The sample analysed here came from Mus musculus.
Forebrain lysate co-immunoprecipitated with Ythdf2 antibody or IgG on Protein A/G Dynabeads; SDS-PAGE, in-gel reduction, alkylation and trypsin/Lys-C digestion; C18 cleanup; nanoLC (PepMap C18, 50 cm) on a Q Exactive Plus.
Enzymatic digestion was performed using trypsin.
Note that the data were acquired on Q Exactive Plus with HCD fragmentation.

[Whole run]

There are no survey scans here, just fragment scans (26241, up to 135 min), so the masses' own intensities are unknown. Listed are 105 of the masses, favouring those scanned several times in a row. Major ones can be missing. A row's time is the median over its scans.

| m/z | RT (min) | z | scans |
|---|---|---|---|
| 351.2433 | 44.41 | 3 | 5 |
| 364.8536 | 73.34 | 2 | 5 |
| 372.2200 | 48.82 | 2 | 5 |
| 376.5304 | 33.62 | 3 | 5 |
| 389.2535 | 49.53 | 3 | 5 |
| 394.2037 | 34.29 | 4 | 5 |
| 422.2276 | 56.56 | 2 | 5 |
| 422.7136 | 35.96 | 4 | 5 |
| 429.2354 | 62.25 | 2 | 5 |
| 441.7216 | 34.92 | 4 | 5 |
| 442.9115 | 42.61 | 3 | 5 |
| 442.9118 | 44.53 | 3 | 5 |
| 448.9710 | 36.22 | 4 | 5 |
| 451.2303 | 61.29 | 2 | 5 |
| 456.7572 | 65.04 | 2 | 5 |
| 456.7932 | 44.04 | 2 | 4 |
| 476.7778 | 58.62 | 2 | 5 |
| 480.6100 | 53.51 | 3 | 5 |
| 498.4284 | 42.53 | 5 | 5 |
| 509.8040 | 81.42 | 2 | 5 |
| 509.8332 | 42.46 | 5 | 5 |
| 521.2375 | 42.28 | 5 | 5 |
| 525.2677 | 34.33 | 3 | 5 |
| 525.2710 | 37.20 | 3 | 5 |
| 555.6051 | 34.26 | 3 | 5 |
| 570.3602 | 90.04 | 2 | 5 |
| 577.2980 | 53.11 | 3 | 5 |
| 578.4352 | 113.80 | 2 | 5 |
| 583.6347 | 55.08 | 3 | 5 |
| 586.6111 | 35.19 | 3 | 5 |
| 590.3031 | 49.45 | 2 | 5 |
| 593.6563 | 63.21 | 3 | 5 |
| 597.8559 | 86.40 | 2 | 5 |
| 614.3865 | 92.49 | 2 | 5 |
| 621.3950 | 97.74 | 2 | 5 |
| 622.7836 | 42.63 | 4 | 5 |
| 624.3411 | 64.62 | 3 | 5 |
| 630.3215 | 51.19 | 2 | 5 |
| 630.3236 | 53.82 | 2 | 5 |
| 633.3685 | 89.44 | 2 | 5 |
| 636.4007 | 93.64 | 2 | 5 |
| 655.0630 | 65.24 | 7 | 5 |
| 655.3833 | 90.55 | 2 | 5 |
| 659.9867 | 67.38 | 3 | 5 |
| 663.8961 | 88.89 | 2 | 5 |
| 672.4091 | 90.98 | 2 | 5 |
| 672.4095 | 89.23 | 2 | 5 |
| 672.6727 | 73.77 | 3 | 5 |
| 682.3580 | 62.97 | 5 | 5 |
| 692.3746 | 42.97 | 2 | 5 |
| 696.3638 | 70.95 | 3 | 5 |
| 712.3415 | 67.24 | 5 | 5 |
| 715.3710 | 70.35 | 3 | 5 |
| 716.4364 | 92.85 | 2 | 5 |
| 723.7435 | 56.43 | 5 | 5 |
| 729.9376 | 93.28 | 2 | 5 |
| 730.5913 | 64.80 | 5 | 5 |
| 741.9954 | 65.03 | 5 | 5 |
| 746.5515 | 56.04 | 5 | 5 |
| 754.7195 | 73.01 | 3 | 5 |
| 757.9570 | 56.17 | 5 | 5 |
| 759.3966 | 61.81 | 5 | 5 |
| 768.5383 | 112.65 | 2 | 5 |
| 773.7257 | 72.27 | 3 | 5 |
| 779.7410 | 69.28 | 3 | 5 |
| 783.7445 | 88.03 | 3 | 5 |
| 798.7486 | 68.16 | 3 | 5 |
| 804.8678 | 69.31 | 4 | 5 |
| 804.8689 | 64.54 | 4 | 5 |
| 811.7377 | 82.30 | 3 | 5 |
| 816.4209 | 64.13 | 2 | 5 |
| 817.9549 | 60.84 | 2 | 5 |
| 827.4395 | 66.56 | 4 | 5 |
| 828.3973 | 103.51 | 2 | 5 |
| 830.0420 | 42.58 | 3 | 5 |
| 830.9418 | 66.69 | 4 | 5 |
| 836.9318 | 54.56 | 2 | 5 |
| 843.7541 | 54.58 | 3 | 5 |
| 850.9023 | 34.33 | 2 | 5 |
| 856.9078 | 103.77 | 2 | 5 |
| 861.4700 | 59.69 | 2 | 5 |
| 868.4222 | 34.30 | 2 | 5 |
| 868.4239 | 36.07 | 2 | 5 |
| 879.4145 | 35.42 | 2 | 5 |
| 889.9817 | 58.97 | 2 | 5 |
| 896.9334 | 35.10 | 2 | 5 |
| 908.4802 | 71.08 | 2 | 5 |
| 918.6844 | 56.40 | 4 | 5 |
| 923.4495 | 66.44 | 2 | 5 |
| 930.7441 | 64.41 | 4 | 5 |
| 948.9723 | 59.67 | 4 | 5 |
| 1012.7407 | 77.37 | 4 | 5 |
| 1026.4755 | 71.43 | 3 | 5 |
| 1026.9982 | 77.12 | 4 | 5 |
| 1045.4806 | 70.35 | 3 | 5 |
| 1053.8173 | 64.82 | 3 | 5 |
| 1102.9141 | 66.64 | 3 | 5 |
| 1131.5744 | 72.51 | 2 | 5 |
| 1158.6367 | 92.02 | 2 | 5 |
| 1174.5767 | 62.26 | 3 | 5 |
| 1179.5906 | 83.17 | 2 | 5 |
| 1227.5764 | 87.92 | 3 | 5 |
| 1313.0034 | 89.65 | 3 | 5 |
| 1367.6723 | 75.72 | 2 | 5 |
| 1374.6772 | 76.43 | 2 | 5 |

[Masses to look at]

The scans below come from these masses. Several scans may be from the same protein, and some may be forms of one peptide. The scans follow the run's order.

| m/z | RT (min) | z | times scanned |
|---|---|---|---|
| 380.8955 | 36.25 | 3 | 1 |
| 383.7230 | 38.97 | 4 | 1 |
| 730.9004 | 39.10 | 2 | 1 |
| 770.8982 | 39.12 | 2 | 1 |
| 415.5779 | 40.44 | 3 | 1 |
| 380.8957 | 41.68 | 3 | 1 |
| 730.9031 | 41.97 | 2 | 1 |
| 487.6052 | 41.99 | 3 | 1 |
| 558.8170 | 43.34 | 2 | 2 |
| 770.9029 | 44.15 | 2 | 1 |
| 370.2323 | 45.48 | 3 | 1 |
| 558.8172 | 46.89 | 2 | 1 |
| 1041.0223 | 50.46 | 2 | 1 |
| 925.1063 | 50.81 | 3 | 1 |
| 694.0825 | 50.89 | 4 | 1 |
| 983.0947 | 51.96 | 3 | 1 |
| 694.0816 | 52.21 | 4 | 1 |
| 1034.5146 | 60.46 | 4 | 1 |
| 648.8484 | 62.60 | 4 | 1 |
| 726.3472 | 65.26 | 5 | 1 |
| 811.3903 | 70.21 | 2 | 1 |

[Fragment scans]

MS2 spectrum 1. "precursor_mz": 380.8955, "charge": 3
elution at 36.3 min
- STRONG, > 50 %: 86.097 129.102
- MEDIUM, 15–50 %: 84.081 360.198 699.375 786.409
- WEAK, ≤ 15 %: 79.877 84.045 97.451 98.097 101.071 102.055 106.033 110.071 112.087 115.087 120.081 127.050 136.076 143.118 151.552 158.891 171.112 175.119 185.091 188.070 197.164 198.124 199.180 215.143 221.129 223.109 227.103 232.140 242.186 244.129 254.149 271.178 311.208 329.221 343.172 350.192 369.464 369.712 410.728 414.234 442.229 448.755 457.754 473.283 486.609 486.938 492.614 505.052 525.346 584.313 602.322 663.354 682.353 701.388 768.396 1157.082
ID: unidentified

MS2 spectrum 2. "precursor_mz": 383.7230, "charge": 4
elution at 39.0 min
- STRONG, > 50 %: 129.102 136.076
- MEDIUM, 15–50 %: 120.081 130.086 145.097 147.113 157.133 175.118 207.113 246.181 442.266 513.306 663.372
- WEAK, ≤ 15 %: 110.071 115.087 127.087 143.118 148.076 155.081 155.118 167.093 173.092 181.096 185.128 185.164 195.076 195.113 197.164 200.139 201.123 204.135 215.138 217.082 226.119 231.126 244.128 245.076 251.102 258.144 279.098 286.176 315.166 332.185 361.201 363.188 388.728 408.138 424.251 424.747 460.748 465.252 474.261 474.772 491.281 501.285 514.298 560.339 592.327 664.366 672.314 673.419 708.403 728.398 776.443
ID: KLEAAATALATKSEK
Est. probability: 0.99
Competing matches: nothing close
Source protein: Large ribosomal subunit protein uL4 (Rpl4, Q9D8E6)
Identified fragments: 147.113 y1; 363.188 y3; 491.281 y4; 592.327 y5; 663.372 y6; 332.185 y6++; 776.443 y7; 388.728 y7++; 424.251 y8++; 474.772 y9++; 442.266 b4; 513.306 b5; 129.102 y1-H2O; 130.086 y1-NH3; 258.144 y2-H2O; 173.092 y3-H2O++; 474.261 y4-NH3; 501.285 y10-H2O++; 226.119 internal AAT-H2O; 244.128 internal AAT; 286.176 internal TAL; 315.166 internal AAAT

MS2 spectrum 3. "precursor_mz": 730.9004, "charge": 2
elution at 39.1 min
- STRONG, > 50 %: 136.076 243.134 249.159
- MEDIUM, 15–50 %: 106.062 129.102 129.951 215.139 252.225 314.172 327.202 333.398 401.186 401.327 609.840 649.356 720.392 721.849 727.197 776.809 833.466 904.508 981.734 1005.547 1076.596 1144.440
ID: LEAAATALATKSE(cam)K
Est. probability: 0.55
Competing matches: LEAAATALATK(cam)SEK, 0.20
These differ only in where the modification sits.
Source protein: Large ribosomal subunit protein uL4 (Rpl4, Q9D8E6), if the peptide is right
Identified fragments (top candidate): 649.356 y5; 720.392 y6; 833.466 y7; 904.508 y8; 1005.547 y9; 1076.596 y10; 609.840 y12++; 243.134 b2; 314.172 b3; 129.102 y1-H2O; 215.139 a2

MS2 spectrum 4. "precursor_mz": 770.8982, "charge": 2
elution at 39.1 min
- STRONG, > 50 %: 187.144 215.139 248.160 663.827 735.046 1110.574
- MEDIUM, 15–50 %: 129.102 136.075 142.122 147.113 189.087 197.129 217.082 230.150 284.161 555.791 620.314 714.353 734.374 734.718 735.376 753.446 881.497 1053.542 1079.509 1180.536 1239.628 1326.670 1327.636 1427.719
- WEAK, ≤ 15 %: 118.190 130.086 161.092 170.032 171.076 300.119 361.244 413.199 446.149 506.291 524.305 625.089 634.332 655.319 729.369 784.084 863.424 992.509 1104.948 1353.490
ID: ITSEGGDGATKYITK
Est. probability: 0.99
Competing matches: nothing close
Source protein: Neurofilament medium polypeptide (Nefm, P08553)
Identified fragments: 147.113 y1; 248.160 y2; 361.244 y3; 524.305 y4; 753.446 y6; 881.497 y8; 1053.542 y10; 1110.574 y11; 555.791 y11++; 1239.628 y12; 620.314 y12++; 1326.670 y13; 663.827 y13++; 1427.719 y14; 714.353 y14++; 215.139 b2; 1180.536 b12; 129.102 y1-H2O; 130.086 y1-NH3; 230.150 y2-H2O; 506.291 y4-H2O; 655.319 y13-NH3++; 197.129 b2-H2O; 284.161 b3-H2O; 413.199 b4-H2O; 187.144 a2; 161.092 internal TS-CO; 171.076 internal TS-H2O; 189.087 internal TS; 217.082 internal SE; 136.075 imm Y

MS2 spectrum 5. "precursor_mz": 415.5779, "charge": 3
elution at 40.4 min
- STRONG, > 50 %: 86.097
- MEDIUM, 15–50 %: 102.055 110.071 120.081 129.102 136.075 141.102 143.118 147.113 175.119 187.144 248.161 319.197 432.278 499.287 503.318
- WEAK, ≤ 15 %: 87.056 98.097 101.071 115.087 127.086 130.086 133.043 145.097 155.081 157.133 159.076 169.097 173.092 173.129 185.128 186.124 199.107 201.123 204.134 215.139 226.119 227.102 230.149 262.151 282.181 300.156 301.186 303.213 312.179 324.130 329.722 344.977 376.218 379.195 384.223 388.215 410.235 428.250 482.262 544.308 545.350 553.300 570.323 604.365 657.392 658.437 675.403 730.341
ID: (cam)-KLEAAATALATK
Est. probability: 0.75
Competing matches: nothing close
Source protein: Large ribosomal subunit protein uL4 (Rpl4, Q9D8E6), if the peptide is right
Identified fragments: 147.113 y1; 248.161 y2; 319.197 y3; 432.278 y4; 503.318 y5; 604.365 y6; 675.403 y7; 186.124 b1; 428.250 b3; 499.287 b4; 570.323 b5; 129.102 y1-H2O; 130.086 y1-NH3; 230.149 y2-H2O; 301.186 y3-H2O; 657.392 y7-H2O; 282.181 b2-NH3; 141.102 b2-H2O++; 410.235 b3-H2O; 482.262 b4-NH3; 553.300 b5-NH3; 312.179 b6-H2O++; 145.097 internal AT-CO; 155.081 internal AT-H2O; 157.133 internal AL-CO; 173.092 internal AT; 185.128 internal AL; 86.097 imm L/I; 102.055 imm E

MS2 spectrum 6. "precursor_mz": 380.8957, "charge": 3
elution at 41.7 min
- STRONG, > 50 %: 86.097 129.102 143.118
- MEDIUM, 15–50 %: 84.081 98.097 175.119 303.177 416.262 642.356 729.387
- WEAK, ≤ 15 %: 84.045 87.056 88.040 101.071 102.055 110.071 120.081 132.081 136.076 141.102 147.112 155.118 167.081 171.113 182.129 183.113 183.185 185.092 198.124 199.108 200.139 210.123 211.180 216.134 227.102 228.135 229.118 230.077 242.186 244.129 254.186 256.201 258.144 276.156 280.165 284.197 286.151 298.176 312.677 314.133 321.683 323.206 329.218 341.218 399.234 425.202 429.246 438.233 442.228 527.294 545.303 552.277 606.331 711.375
ID: (cam)-ILKSPEIQR
Est. probability: 0.90
Competing matches: nothing close
Source protein: Large ribosomal subunit protein uL4 (Rpl4, Q9D8E6)
Identified fragments: 175.119 y1; 303.177 y2; 416.262 y3; 545.303 y4; 642.356 y5; 321.683 y5++; 729.387 y6; 429.246 y7++; 171.113 b1; 284.197 b2; 286.151 y2-NH3; 399.234 y3-NH3; 527.294 y4-H2O; 312.677 y5-H2O++; 711.375 y6-H2O; 143.118 a1; 256.201 a2; 167.081 internal SP-H2O; 185.092 internal SP; 198.124 internal KS-H2O; 199.108 internal PE-CO; 216.134 internal KS; 227.102 internal PE; 242.186 internal LK; 314.133 internal SPE; 329.218 internal LKS; 442.228 internal KSPE; 84.045 imm E-H2O; 84.081 imm K-NH3; 86.097 imm L/I; 101.071 imm Q; 102.055 imm E

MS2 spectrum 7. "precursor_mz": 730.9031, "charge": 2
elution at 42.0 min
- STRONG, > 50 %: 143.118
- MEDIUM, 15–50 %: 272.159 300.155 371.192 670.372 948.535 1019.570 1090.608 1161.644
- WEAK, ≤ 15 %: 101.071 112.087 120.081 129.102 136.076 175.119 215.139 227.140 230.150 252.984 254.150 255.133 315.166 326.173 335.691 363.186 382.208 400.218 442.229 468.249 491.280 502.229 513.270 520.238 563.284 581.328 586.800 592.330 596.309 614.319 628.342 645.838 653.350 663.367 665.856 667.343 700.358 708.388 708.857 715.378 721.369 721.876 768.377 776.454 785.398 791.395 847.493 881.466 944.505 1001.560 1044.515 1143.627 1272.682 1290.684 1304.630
Against scan 2, the neutral mass is about 71.07 Da lighter. The peaks in common include that scan's y3, y4, y5, y6 and y7. Shifted by that mass: that scan's b4 to 371.192 (b3 here), b5 to 442.229 (b4 here).
ID: (cam)-LEAAATALATKSEK
Est. probability: 0.70
Competing matches: nothing close
Source protein: Large ribosomal subunit protein uL4 (Rpl4, Q9D8E6), if the peptide is right
Identified fragments: 363.186 y3; 491.280 y4; 592.330 y5; 663.367 y6; 776.454 y7; 847.493 y8; 948.535 y9; 1019.570 y10; 1090.608 y11; 1161.644 y12; 581.328 y12++; 1290.684 y13; 645.838 y13++; 300.155 b2; 371.192 b3; 442.229 b4; 513.270 b5; 614.319 b6; 129.102 y1-H2O; 1001.560 y10-H2O; 1143.627 y12-H2O; 1272.682 y13-H2O; 596.309 b6-H2O; 667.343 b7-H2O; 143.118 a1; 272.159 a2; 230.150 internal TK; 315.166 internal AAAT

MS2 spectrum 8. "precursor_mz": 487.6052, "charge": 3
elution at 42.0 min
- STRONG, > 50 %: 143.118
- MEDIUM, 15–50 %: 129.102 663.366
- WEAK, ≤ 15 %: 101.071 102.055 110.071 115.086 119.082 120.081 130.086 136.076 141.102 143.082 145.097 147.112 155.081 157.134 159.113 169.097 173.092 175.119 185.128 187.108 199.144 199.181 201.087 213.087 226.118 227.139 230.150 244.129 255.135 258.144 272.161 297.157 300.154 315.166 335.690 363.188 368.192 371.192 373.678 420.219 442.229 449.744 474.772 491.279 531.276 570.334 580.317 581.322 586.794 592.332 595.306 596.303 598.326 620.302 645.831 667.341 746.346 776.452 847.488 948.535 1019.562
Against scan 2, this peptide measures about 71.07 Da lighter. The peaks in common include scan 2's y1, y3, y4, y5, y6, y7 and y9++. Shifted by that mass: that scan's b4 to 371.192 (b3 here), b5 to 442.229 (b4 here).
ID: (cam)-LEAAATALATKSEK
Est. probability: 0.55
Competing matches: LE(cam)AAATALATKSEK, 0.15
These differ only in where the modification sits.
Source protein: Large ribosomal subunit protein uL4 (Rpl4, Q9D8E6), if the peptide is right
Identified fragments (top candidate): 147.112 y1; 363.188 y3; 491.279 y4; 592.332 y5; 663.366 y6; 776.452 y7; 847.488 y8; 948.535 y9; 474.772 y9++; 1019.562 y10; 581.322 y12++; 300.154 b2; 371.192 b3; 442.229 b4; 129.102 y1-H2O; 130.086 y1-NH3; 258.144 y2-H2O; 173.092 y3-H2O++; 596.303 b6-H2O; 667.341 b7-H2O; 143.118 a1; 272.161 a2; 115.086 internal AA-CO; 143.082 internal AA; 157.134 internal AL-CO; 185.128 internal AL; 201.087 internal EA; 226.118 internal AAT-H2O; 230.150 internal TK; 244.129 internal AAT; 315.166 internal AAAT; 102.055 imm E

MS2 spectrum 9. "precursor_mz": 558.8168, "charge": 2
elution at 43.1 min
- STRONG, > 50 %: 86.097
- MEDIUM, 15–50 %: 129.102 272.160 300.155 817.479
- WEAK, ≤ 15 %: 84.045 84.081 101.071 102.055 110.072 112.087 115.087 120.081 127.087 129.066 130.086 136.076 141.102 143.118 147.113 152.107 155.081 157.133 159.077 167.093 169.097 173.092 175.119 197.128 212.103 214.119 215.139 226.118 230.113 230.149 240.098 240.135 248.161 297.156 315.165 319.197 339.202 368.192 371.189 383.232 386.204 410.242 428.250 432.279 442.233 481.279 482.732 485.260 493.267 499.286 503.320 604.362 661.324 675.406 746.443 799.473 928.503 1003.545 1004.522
ID: LE(cam)AAATALATK
Est. probability: 0.80
Competing matches: (cam)-LEAAATALATK, 0.05
These differ only in where the modification sits.
Source protein: Large ribosomal subunit protein uL4 (Rpl4, Q9D8E6)
Identified fragments (top candidate): 147.113 y1; 248.161 y2; 319.197 y3; 432.279 y4; 503.320 y5; 604.362 y6; 675.406 y7; 746.443 y8; 817.479 y9; 1003.545 y10; 300.155 b2; 371.189 b3; 442.233 b4; 129.102 y1-H2O; 130.086 y1-NH3; 230.149 y2-H2O; 799.473 y9-H2O; 493.267 y10-H2O++; 272.160 a2; 155.081 internal AT-H2O; 173.092 internal AT; 214.119 internal AAA; 315.165 internal AAAT; 84.081 imm K-NH3; 86.097 imm L/I

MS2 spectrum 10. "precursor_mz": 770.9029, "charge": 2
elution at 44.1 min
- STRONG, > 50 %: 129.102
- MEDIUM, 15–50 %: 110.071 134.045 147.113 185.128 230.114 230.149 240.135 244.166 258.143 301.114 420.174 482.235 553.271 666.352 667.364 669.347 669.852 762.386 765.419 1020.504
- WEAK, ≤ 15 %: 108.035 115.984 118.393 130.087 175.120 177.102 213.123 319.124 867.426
ID: (cam)-VTSHAIVKEVTQGD
Est. probability: 0.75
Competing matches: nothing close
Source protein: Neurofilament medium polypeptide (Nefm, P08553), if the peptide is right
Identified fragments: 134.045 y1; 319.124 y3; 420.174 y4; 258.143 b2; 482.235 b4; 553.271 b5; 666.352 b6; 765.419 b7; 301.114 y3-H2O; 240.135 b2-H2O; 667.364 b12-NH3++; 129.102 a1; 230.149 a2; 762.386 precursor-NH3++; 185.128 internal AI; 230.114 internal TQ; 110.071 imm H

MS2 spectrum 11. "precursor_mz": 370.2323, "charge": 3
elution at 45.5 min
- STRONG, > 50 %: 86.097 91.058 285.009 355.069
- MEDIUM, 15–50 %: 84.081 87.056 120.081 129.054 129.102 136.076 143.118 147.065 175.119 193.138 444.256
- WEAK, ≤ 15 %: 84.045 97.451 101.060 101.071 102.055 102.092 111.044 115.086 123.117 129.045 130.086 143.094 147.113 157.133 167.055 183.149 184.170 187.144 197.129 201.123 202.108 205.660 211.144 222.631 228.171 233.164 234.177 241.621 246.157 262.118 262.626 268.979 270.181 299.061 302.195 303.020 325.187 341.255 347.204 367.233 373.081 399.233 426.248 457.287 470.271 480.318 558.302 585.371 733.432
ID: VKLPLNPTAR
Est. probability: 0.99
Competing matches: nothing close
Source protein: E3 ubiquitin-protein ligase TTC3 (Ttc3, O88196)
Identified fragments: 175.119 y1; 246.157 y2; 347.204 y3; 444.256 y4; 222.631 y4++; 558.302 y5; 228.171 b2; 341.255 b3; 426.248 y4-H2O; 211.144 b2-NH3; 325.187 internal PLN; 84.081 imm K-NH3; 86.097 imm L/I; 87.056 imm N

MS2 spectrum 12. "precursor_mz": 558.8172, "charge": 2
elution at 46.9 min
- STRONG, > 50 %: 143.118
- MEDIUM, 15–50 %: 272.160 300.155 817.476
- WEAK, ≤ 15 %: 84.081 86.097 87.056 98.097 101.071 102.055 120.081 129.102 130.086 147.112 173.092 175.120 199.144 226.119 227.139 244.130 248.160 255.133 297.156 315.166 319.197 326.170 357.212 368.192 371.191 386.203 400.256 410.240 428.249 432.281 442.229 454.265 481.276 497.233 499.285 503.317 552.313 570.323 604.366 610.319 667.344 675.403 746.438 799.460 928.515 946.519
ID: (cam)-LEAAATALATK
Est. probability: 0.80
Competing matches: nothing close
Source protein: Large ribosomal subunit protein uL4 (Rpl4, Q9D8E6), if the peptide is right
Identified fragments: 147.112 y1; 248.160 y2; 319.197 y3; 432.281 y4; 503.317 y5; 604.366 y6; 675.403 y7; 746.438 y8; 817.476 y9; 946.519 y10; 300.155 b2; 371.191 b3; 442.229 b4; 129.102 y1-H2O; 130.086 y1-NH3; 799.460 y9-H2O; 928.515 y10-H2O; 667.344 b7-H2O; 143.118 a1; 272.160 a2; 173.092 internal AT; 226.119 internal AAT-H2O; 244.130 internal AAT; 315.166 internal AAAT; 357.212 internal ATAL; 84.081 imm K-NH3; 86.097 imm L/I; 102.055 imm E

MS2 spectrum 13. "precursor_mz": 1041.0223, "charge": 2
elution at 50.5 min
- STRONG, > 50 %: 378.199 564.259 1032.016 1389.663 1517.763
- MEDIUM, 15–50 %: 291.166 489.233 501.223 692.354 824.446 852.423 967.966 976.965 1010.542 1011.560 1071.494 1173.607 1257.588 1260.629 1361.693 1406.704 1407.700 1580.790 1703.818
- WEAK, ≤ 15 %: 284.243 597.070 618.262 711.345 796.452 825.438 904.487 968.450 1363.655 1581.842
ID: (ac)-AC(cam)ARPLISVYSEKGESSGK
Est. probability: 0.99
Competing matches: nothing close
Source protein: Large ribosomal subunit protein uL4 (Rpl4, Q9D8E6)
Identified fragments: 291.166 y3; 378.199 y4; 564.259 y6; 692.354 y7; 1071.494 y10; 1257.588 y12; 1580.790 y15; 904.487 y17++; 501.223 b4; 824.446 b7; 1010.542 b9; 1173.607 b10; 1260.629 b11; 1389.663 b12; 1517.763 b13; 1703.818 b15; 852.423 b15++; 967.966 b18++; 489.233 y5-H2O; 796.452 a7; 1361.693 a12; 1032.016 precursor-H2O++

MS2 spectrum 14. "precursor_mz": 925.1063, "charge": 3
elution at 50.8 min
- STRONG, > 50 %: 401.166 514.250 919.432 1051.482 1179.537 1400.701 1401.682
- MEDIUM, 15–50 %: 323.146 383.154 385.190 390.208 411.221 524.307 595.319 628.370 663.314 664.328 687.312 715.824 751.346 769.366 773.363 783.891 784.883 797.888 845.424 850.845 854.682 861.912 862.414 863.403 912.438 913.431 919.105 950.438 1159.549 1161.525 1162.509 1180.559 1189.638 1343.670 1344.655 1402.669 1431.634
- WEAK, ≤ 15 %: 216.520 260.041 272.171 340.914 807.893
ID: NNRQPYAVSELAGH(cam)QTSAESWGTGR
Est. probability: 0.90
Competing matches: nothing close
Source protein: Large ribosomal subunit protein uL4 (Rpl4, Q9D8E6)
Identified fragments: 390.208 y4; 663.314 y6; 863.403 y8; 950.438 y9; 1051.482 y10; 1179.537 y11; 687.312 y12++; 715.824 y13++; 751.346 y14++; 807.893 y15++; 385.190 b3; 773.363 b6; 1159.549 b10; 1343.670 b12; 1400.701 b13; 797.888 b14++; 861.912 b15++; 912.438 b16++; 1161.525 y11-H2O; 1162.509 y11-NH3; 919.105 precursor-H2O+++; 919.432 precursor-NH3+++; 323.146 internal H(cam)Q; 862.414 b15++ iso1

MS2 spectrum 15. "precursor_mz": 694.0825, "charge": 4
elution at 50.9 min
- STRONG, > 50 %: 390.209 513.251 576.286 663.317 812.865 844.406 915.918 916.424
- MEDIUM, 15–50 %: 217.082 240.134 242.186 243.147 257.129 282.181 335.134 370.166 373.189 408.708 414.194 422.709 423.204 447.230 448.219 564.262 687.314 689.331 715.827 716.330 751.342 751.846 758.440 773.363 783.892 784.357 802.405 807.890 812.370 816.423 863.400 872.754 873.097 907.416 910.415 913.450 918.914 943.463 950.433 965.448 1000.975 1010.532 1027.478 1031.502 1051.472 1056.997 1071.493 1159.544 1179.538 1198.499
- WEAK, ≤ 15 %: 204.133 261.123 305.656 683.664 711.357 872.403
Same neutral mass as scan 14, at another charge and at about the same time. Shared peaks include scan 14's y8, y9, y10, y11, y12++, y13++, y14++ and y15++.
ID: NNRQPYAVSELAGH(cam)QTSAESWGTGR
Est. probability: 0.85
Competing matches: nothing close
Source protein: Large ribosomal subunit protein uL4 (Rpl4, Q9D8E6)
Identified fragments: 390.209 y4; 576.286 y5; 663.317 y6; 863.400 y8; 950.433 y9; 1051.472 y10; 1179.538 y11; 687.314 y12++; 715.827 y13++; 751.342 y14++; 807.890 y15++; 872.403 y16++; 915.918 y17++; 965.448 y18++; 1000.975 y19++; 513.251 b4; 257.129 b4++; 305.656 b5++; 773.363 b6; 844.406 b7; 422.709 b7++; 943.463 b8; 1159.544 b10; 423.204 y8-H2O++; 907.416 y17-NH3++; 414.194 b7-NH3++; 217.082 internal SE; 261.123 internal PY; 716.330 y13++ iso1; 751.846 y14++ iso1; 916.424 y17++ iso1

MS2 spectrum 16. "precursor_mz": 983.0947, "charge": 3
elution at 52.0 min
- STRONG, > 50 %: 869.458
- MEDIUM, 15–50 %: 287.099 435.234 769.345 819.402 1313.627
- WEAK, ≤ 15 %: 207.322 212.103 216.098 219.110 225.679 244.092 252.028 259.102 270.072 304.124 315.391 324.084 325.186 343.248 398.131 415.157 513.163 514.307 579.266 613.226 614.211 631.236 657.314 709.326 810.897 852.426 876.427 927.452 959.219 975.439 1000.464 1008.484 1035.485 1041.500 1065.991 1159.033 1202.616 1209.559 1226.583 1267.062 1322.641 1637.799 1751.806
ID: (cam)-NDQDTWDYTNPNLSGQGDPGSNPNKR
Est. probability: 0.55
Competing matches: ND(cam)QDTWDYTNPNLSGQGDPGSNPNKR, 0.15
These differ only in where the modification sits.
Source protein: Heterogeneous nuclear ribonucleoprotein L (Hnrnpl, Q8R081), if the peptide is right
Identified fragments (top candidate): 514.307 y4; 869.458 y8; 435.234 y8++; 1041.500 y10; 1226.583 y12; 1313.627 y13; 657.314 y13++; 1637.799 y16; 819.402 y16++; 876.427 y17++; 1008.484 y19++; 1065.991 y20++; 1159.033 y21++; 1209.559 y22++; 1267.062 y23++; 287.099 b2; 415.157 b3; 631.236 b5; 852.426 y8-NH3; 810.897 y16-NH3++; 270.072 b2-NH3; 398.131 b3-NH3; 513.163 b4-NH3; 613.226 b5-H2O; 614.211 b5-NH3; 259.102 a2; 212.103 internal NP; 216.098 internal TN; 244.092 internal DQ; 325.186 internal PNL

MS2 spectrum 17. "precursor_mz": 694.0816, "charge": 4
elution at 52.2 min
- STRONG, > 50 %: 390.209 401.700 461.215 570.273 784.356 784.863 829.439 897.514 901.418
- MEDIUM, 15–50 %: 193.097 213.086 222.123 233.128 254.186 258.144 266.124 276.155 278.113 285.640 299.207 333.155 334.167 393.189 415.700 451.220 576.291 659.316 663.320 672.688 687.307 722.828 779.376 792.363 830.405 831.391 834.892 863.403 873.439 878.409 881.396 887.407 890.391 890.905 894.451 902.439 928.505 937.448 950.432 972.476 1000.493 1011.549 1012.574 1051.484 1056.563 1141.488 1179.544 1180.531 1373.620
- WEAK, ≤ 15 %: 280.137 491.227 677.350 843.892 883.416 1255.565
Same neutral mass as scan 14, at another charge. A modification may sit on another residue here, which would move the fragments between the two sites. Shared peaks include that scan's y4, y6, y8, y9, y10 and y11.
ID: (cam)-NNRQPYAVSELAGHQTSAESWGTGR
Est. probability: 0.60
Competing matches: nothing close
Source protein: Large ribosomal subunit protein uL4 (Rpl4, Q9D8E6), if the peptide is right
Identified fragments: 390.209 y4; 576.291 y5; 663.320 y6; 792.363 y7; 863.403 y8; 950.432 y9; 1051.484 y10; 1179.544 y11; 1373.620 y13; 687.307 y13++; 722.828 y14++; 779.376 y15++; 843.892 y16++; 887.407 y17++; 972.476 y19++; 570.273 b4; 285.640 b4++; 334.167 b5++; 830.405 b6; 415.700 b6++; 901.418 b7; 451.220 b7++; 1000.493 b8; 280.137 y5-NH3++; 834.892 y16-H2O++; 878.409 y17-H2O++; 883.416 b7-H2O; 258.144 internal AVS; 266.124 internal HQ

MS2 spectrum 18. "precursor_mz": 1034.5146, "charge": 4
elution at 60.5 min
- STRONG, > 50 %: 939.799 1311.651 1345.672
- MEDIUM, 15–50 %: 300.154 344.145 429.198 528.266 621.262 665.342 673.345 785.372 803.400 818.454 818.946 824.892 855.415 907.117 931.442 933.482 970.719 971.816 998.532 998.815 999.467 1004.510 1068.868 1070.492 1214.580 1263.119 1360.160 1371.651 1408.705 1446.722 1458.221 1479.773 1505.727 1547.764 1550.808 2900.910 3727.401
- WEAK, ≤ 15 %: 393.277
ID: ALDEVTSSQPPPPPPPPPPTQEAQETTPSLDEELSKEAK
Est. probability: 0.90
Competing matches: nothing close
Source protein: Drebrin (Dbn1, Q9QXS6)
Identified fragments: 933.482 y8; 1345.672 y12; 673.345 y12++; 1446.722 y13; 1547.764 y14; 1214.580 y22++; 1263.119 y23++; 1311.651 y24++; 1360.160 y25++; 907.117 y25+++; 1408.705 y26++; 971.816 y27+++; 1505.727 y28++; 1068.868 y30+++; 300.154 b3; 429.198 b4; 528.266 b5; 931.442 b9; 785.372 b8-H2O; 344.145 internal DEV

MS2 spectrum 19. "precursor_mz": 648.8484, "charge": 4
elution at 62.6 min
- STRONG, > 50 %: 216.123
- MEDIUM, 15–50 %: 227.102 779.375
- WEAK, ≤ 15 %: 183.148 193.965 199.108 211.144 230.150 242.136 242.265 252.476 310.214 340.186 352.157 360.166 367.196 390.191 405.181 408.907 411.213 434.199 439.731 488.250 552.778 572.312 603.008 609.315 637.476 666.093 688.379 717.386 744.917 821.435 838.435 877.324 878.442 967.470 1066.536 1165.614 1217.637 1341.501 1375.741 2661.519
ID: GH(cam)RIEEVPELPLVVEDKVEGYK
Est. probability: 0.10
Competing matches: (cam)-GHRIEEVPELPLVVEDKVEGYK, 0.10; GHRIEE(cam)VPELPLVVEDKVEGYK, 0.10; GHRIE(cam)EVPELPLVVEDKVEGYK, 0.05
These differ only in where the modification sits.
Source protein: Large ribosomal subunit protein uL4 (Rpl4, Q9D8E6), if the peptide is right
Identified fragments (top candidate): 367.196 y3; 838.435 y7; 967.470 y8; 1066.536 y9; 1165.614 y10; 1375.741 y12; 688.379 y12++; 744.917 y13++; 572.312 y15+++; 779.375 b6; 390.191 b6++; 878.442 b7; 439.731 b7++; 488.250 b8++; 552.778 b9++; 1217.637 b10; 609.315 b10++; 310.214 internal PLV; 340.186 internal PEL

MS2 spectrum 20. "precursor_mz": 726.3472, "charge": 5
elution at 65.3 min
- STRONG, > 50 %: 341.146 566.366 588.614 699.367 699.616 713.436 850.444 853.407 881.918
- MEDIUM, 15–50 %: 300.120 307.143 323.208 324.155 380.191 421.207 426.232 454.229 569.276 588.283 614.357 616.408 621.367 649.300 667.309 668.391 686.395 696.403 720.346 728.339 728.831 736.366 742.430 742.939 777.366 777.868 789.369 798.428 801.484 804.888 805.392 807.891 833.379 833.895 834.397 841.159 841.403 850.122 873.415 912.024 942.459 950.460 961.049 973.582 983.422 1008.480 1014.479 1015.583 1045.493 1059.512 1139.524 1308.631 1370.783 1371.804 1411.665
ID: not identified

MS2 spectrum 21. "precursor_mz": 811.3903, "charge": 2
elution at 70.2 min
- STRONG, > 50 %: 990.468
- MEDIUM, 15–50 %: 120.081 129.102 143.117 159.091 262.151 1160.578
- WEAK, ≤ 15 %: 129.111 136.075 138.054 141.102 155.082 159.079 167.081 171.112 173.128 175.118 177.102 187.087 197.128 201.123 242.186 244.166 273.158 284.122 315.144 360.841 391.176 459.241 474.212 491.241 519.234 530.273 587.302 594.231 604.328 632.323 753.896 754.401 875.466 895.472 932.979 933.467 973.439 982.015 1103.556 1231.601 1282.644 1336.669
ID: GFWAGLPVTVC(cam)GDSR
Est. probability: 0.99
Competing matches: nothing close
Source protein: Glypican-2 (Gpc2, Q8BKV1)
Identified fragments: 175.118 y1; 262.151 y2; 594.231 y5; 990.468 y9; 1103.556 y10; 1160.578 y11; 1231.601 y12; 391.176 b3; 519.234 b5; 632.323 b6; 973.439 y9-NH3; 187.087 b2-H2O; 177.102 a2; 491.241 a5; 604.328 a6; 143.117 internal GL-CO; 171.112 internal GL; 173.128 internal VT-CO; 197.128 internal PV; 201.123 internal VT; 315.144 internal WAG; 120.081 imm F; 159.091 imm W

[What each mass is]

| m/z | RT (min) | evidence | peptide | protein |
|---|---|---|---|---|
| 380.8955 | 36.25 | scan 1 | no label | - |
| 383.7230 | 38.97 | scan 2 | KLEAAATALATKSEK | Rpl4 |
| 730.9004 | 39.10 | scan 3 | LEAAATALATKSE(cam)K (uncertain) | Rpl4, if the peptide is right |
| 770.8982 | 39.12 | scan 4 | ITSEGGDGATKYITK | Nefm |
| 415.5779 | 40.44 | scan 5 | (cam)-KLEAAATALATK (uncertain) | Rpl4, if the peptide is right |
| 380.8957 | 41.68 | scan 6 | (cam)-ILKSPEIQR | Rpl4 |
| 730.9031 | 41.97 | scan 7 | (cam)-LEAAATALATKSEK (uncertain) | Rpl4, if the peptide is right |
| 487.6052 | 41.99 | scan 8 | (cam)-LEAAATALATKSEK (uncertain) | Rpl4, if the peptide is right |
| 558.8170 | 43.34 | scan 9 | LE(cam)AAATALATK (site uncertain) | Rpl4 |
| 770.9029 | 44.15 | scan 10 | (cam)-VTSHAIVKEVTQGD (uncertain) | Nefm, if the peptide is right |
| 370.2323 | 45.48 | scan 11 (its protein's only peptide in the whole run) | VKLPLNPTAR | Ttc3 (rests on one peptide) |
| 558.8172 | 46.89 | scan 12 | (cam)-LEAAATALATK (uncertain) | Rpl4, if the peptide is right |
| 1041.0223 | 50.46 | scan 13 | (ac)-AC(cam)ARPLISVYSEKGESSGK | Rpl4 |
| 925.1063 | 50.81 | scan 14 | NNRQPYAVSELAGH(cam)QTSAESWGTGR | Rpl4 |
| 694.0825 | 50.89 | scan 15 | NNRQPYAVSELAGH(cam)QTSAESWGTGR | Rpl4 |
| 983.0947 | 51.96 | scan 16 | (cam)-NDQDTWDYTNPNLSGQGDPGSNPNKR (uncertain) | Hnrnpl, if the peptide is right |
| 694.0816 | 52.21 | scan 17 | (cam)-NNRQPYAVSELAGHQTSAESWGTGR (uncertain) | Rpl4, if the peptide is right |
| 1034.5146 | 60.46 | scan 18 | ALDEVTSSQPPPPPPPPPPTQEAQETTPSLDEELSKEAK | Dbn1 |
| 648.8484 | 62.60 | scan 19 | GH(cam)RIEEVPELPLVVEDKVEGYK (only a guess) | Rpl4, if the peptide is right |
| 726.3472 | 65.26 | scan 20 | no label | - |
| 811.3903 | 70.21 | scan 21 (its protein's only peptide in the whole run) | GFWAGLPVTVC(cam)GDSR | Gpc2 (rests on one peptide) |

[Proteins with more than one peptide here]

- Scans 2, 6, 9, 13, 14 and 15: 5 peptides of Large ribosomal subunit protein uL4 (Rpl4, Q9D8E6). These scans cover residues 2-20, 47-71, 292-300 and 353-367 of its 419 residues. Scans 3, 5, 7, 8, 12, 17 and 19 may belong here too.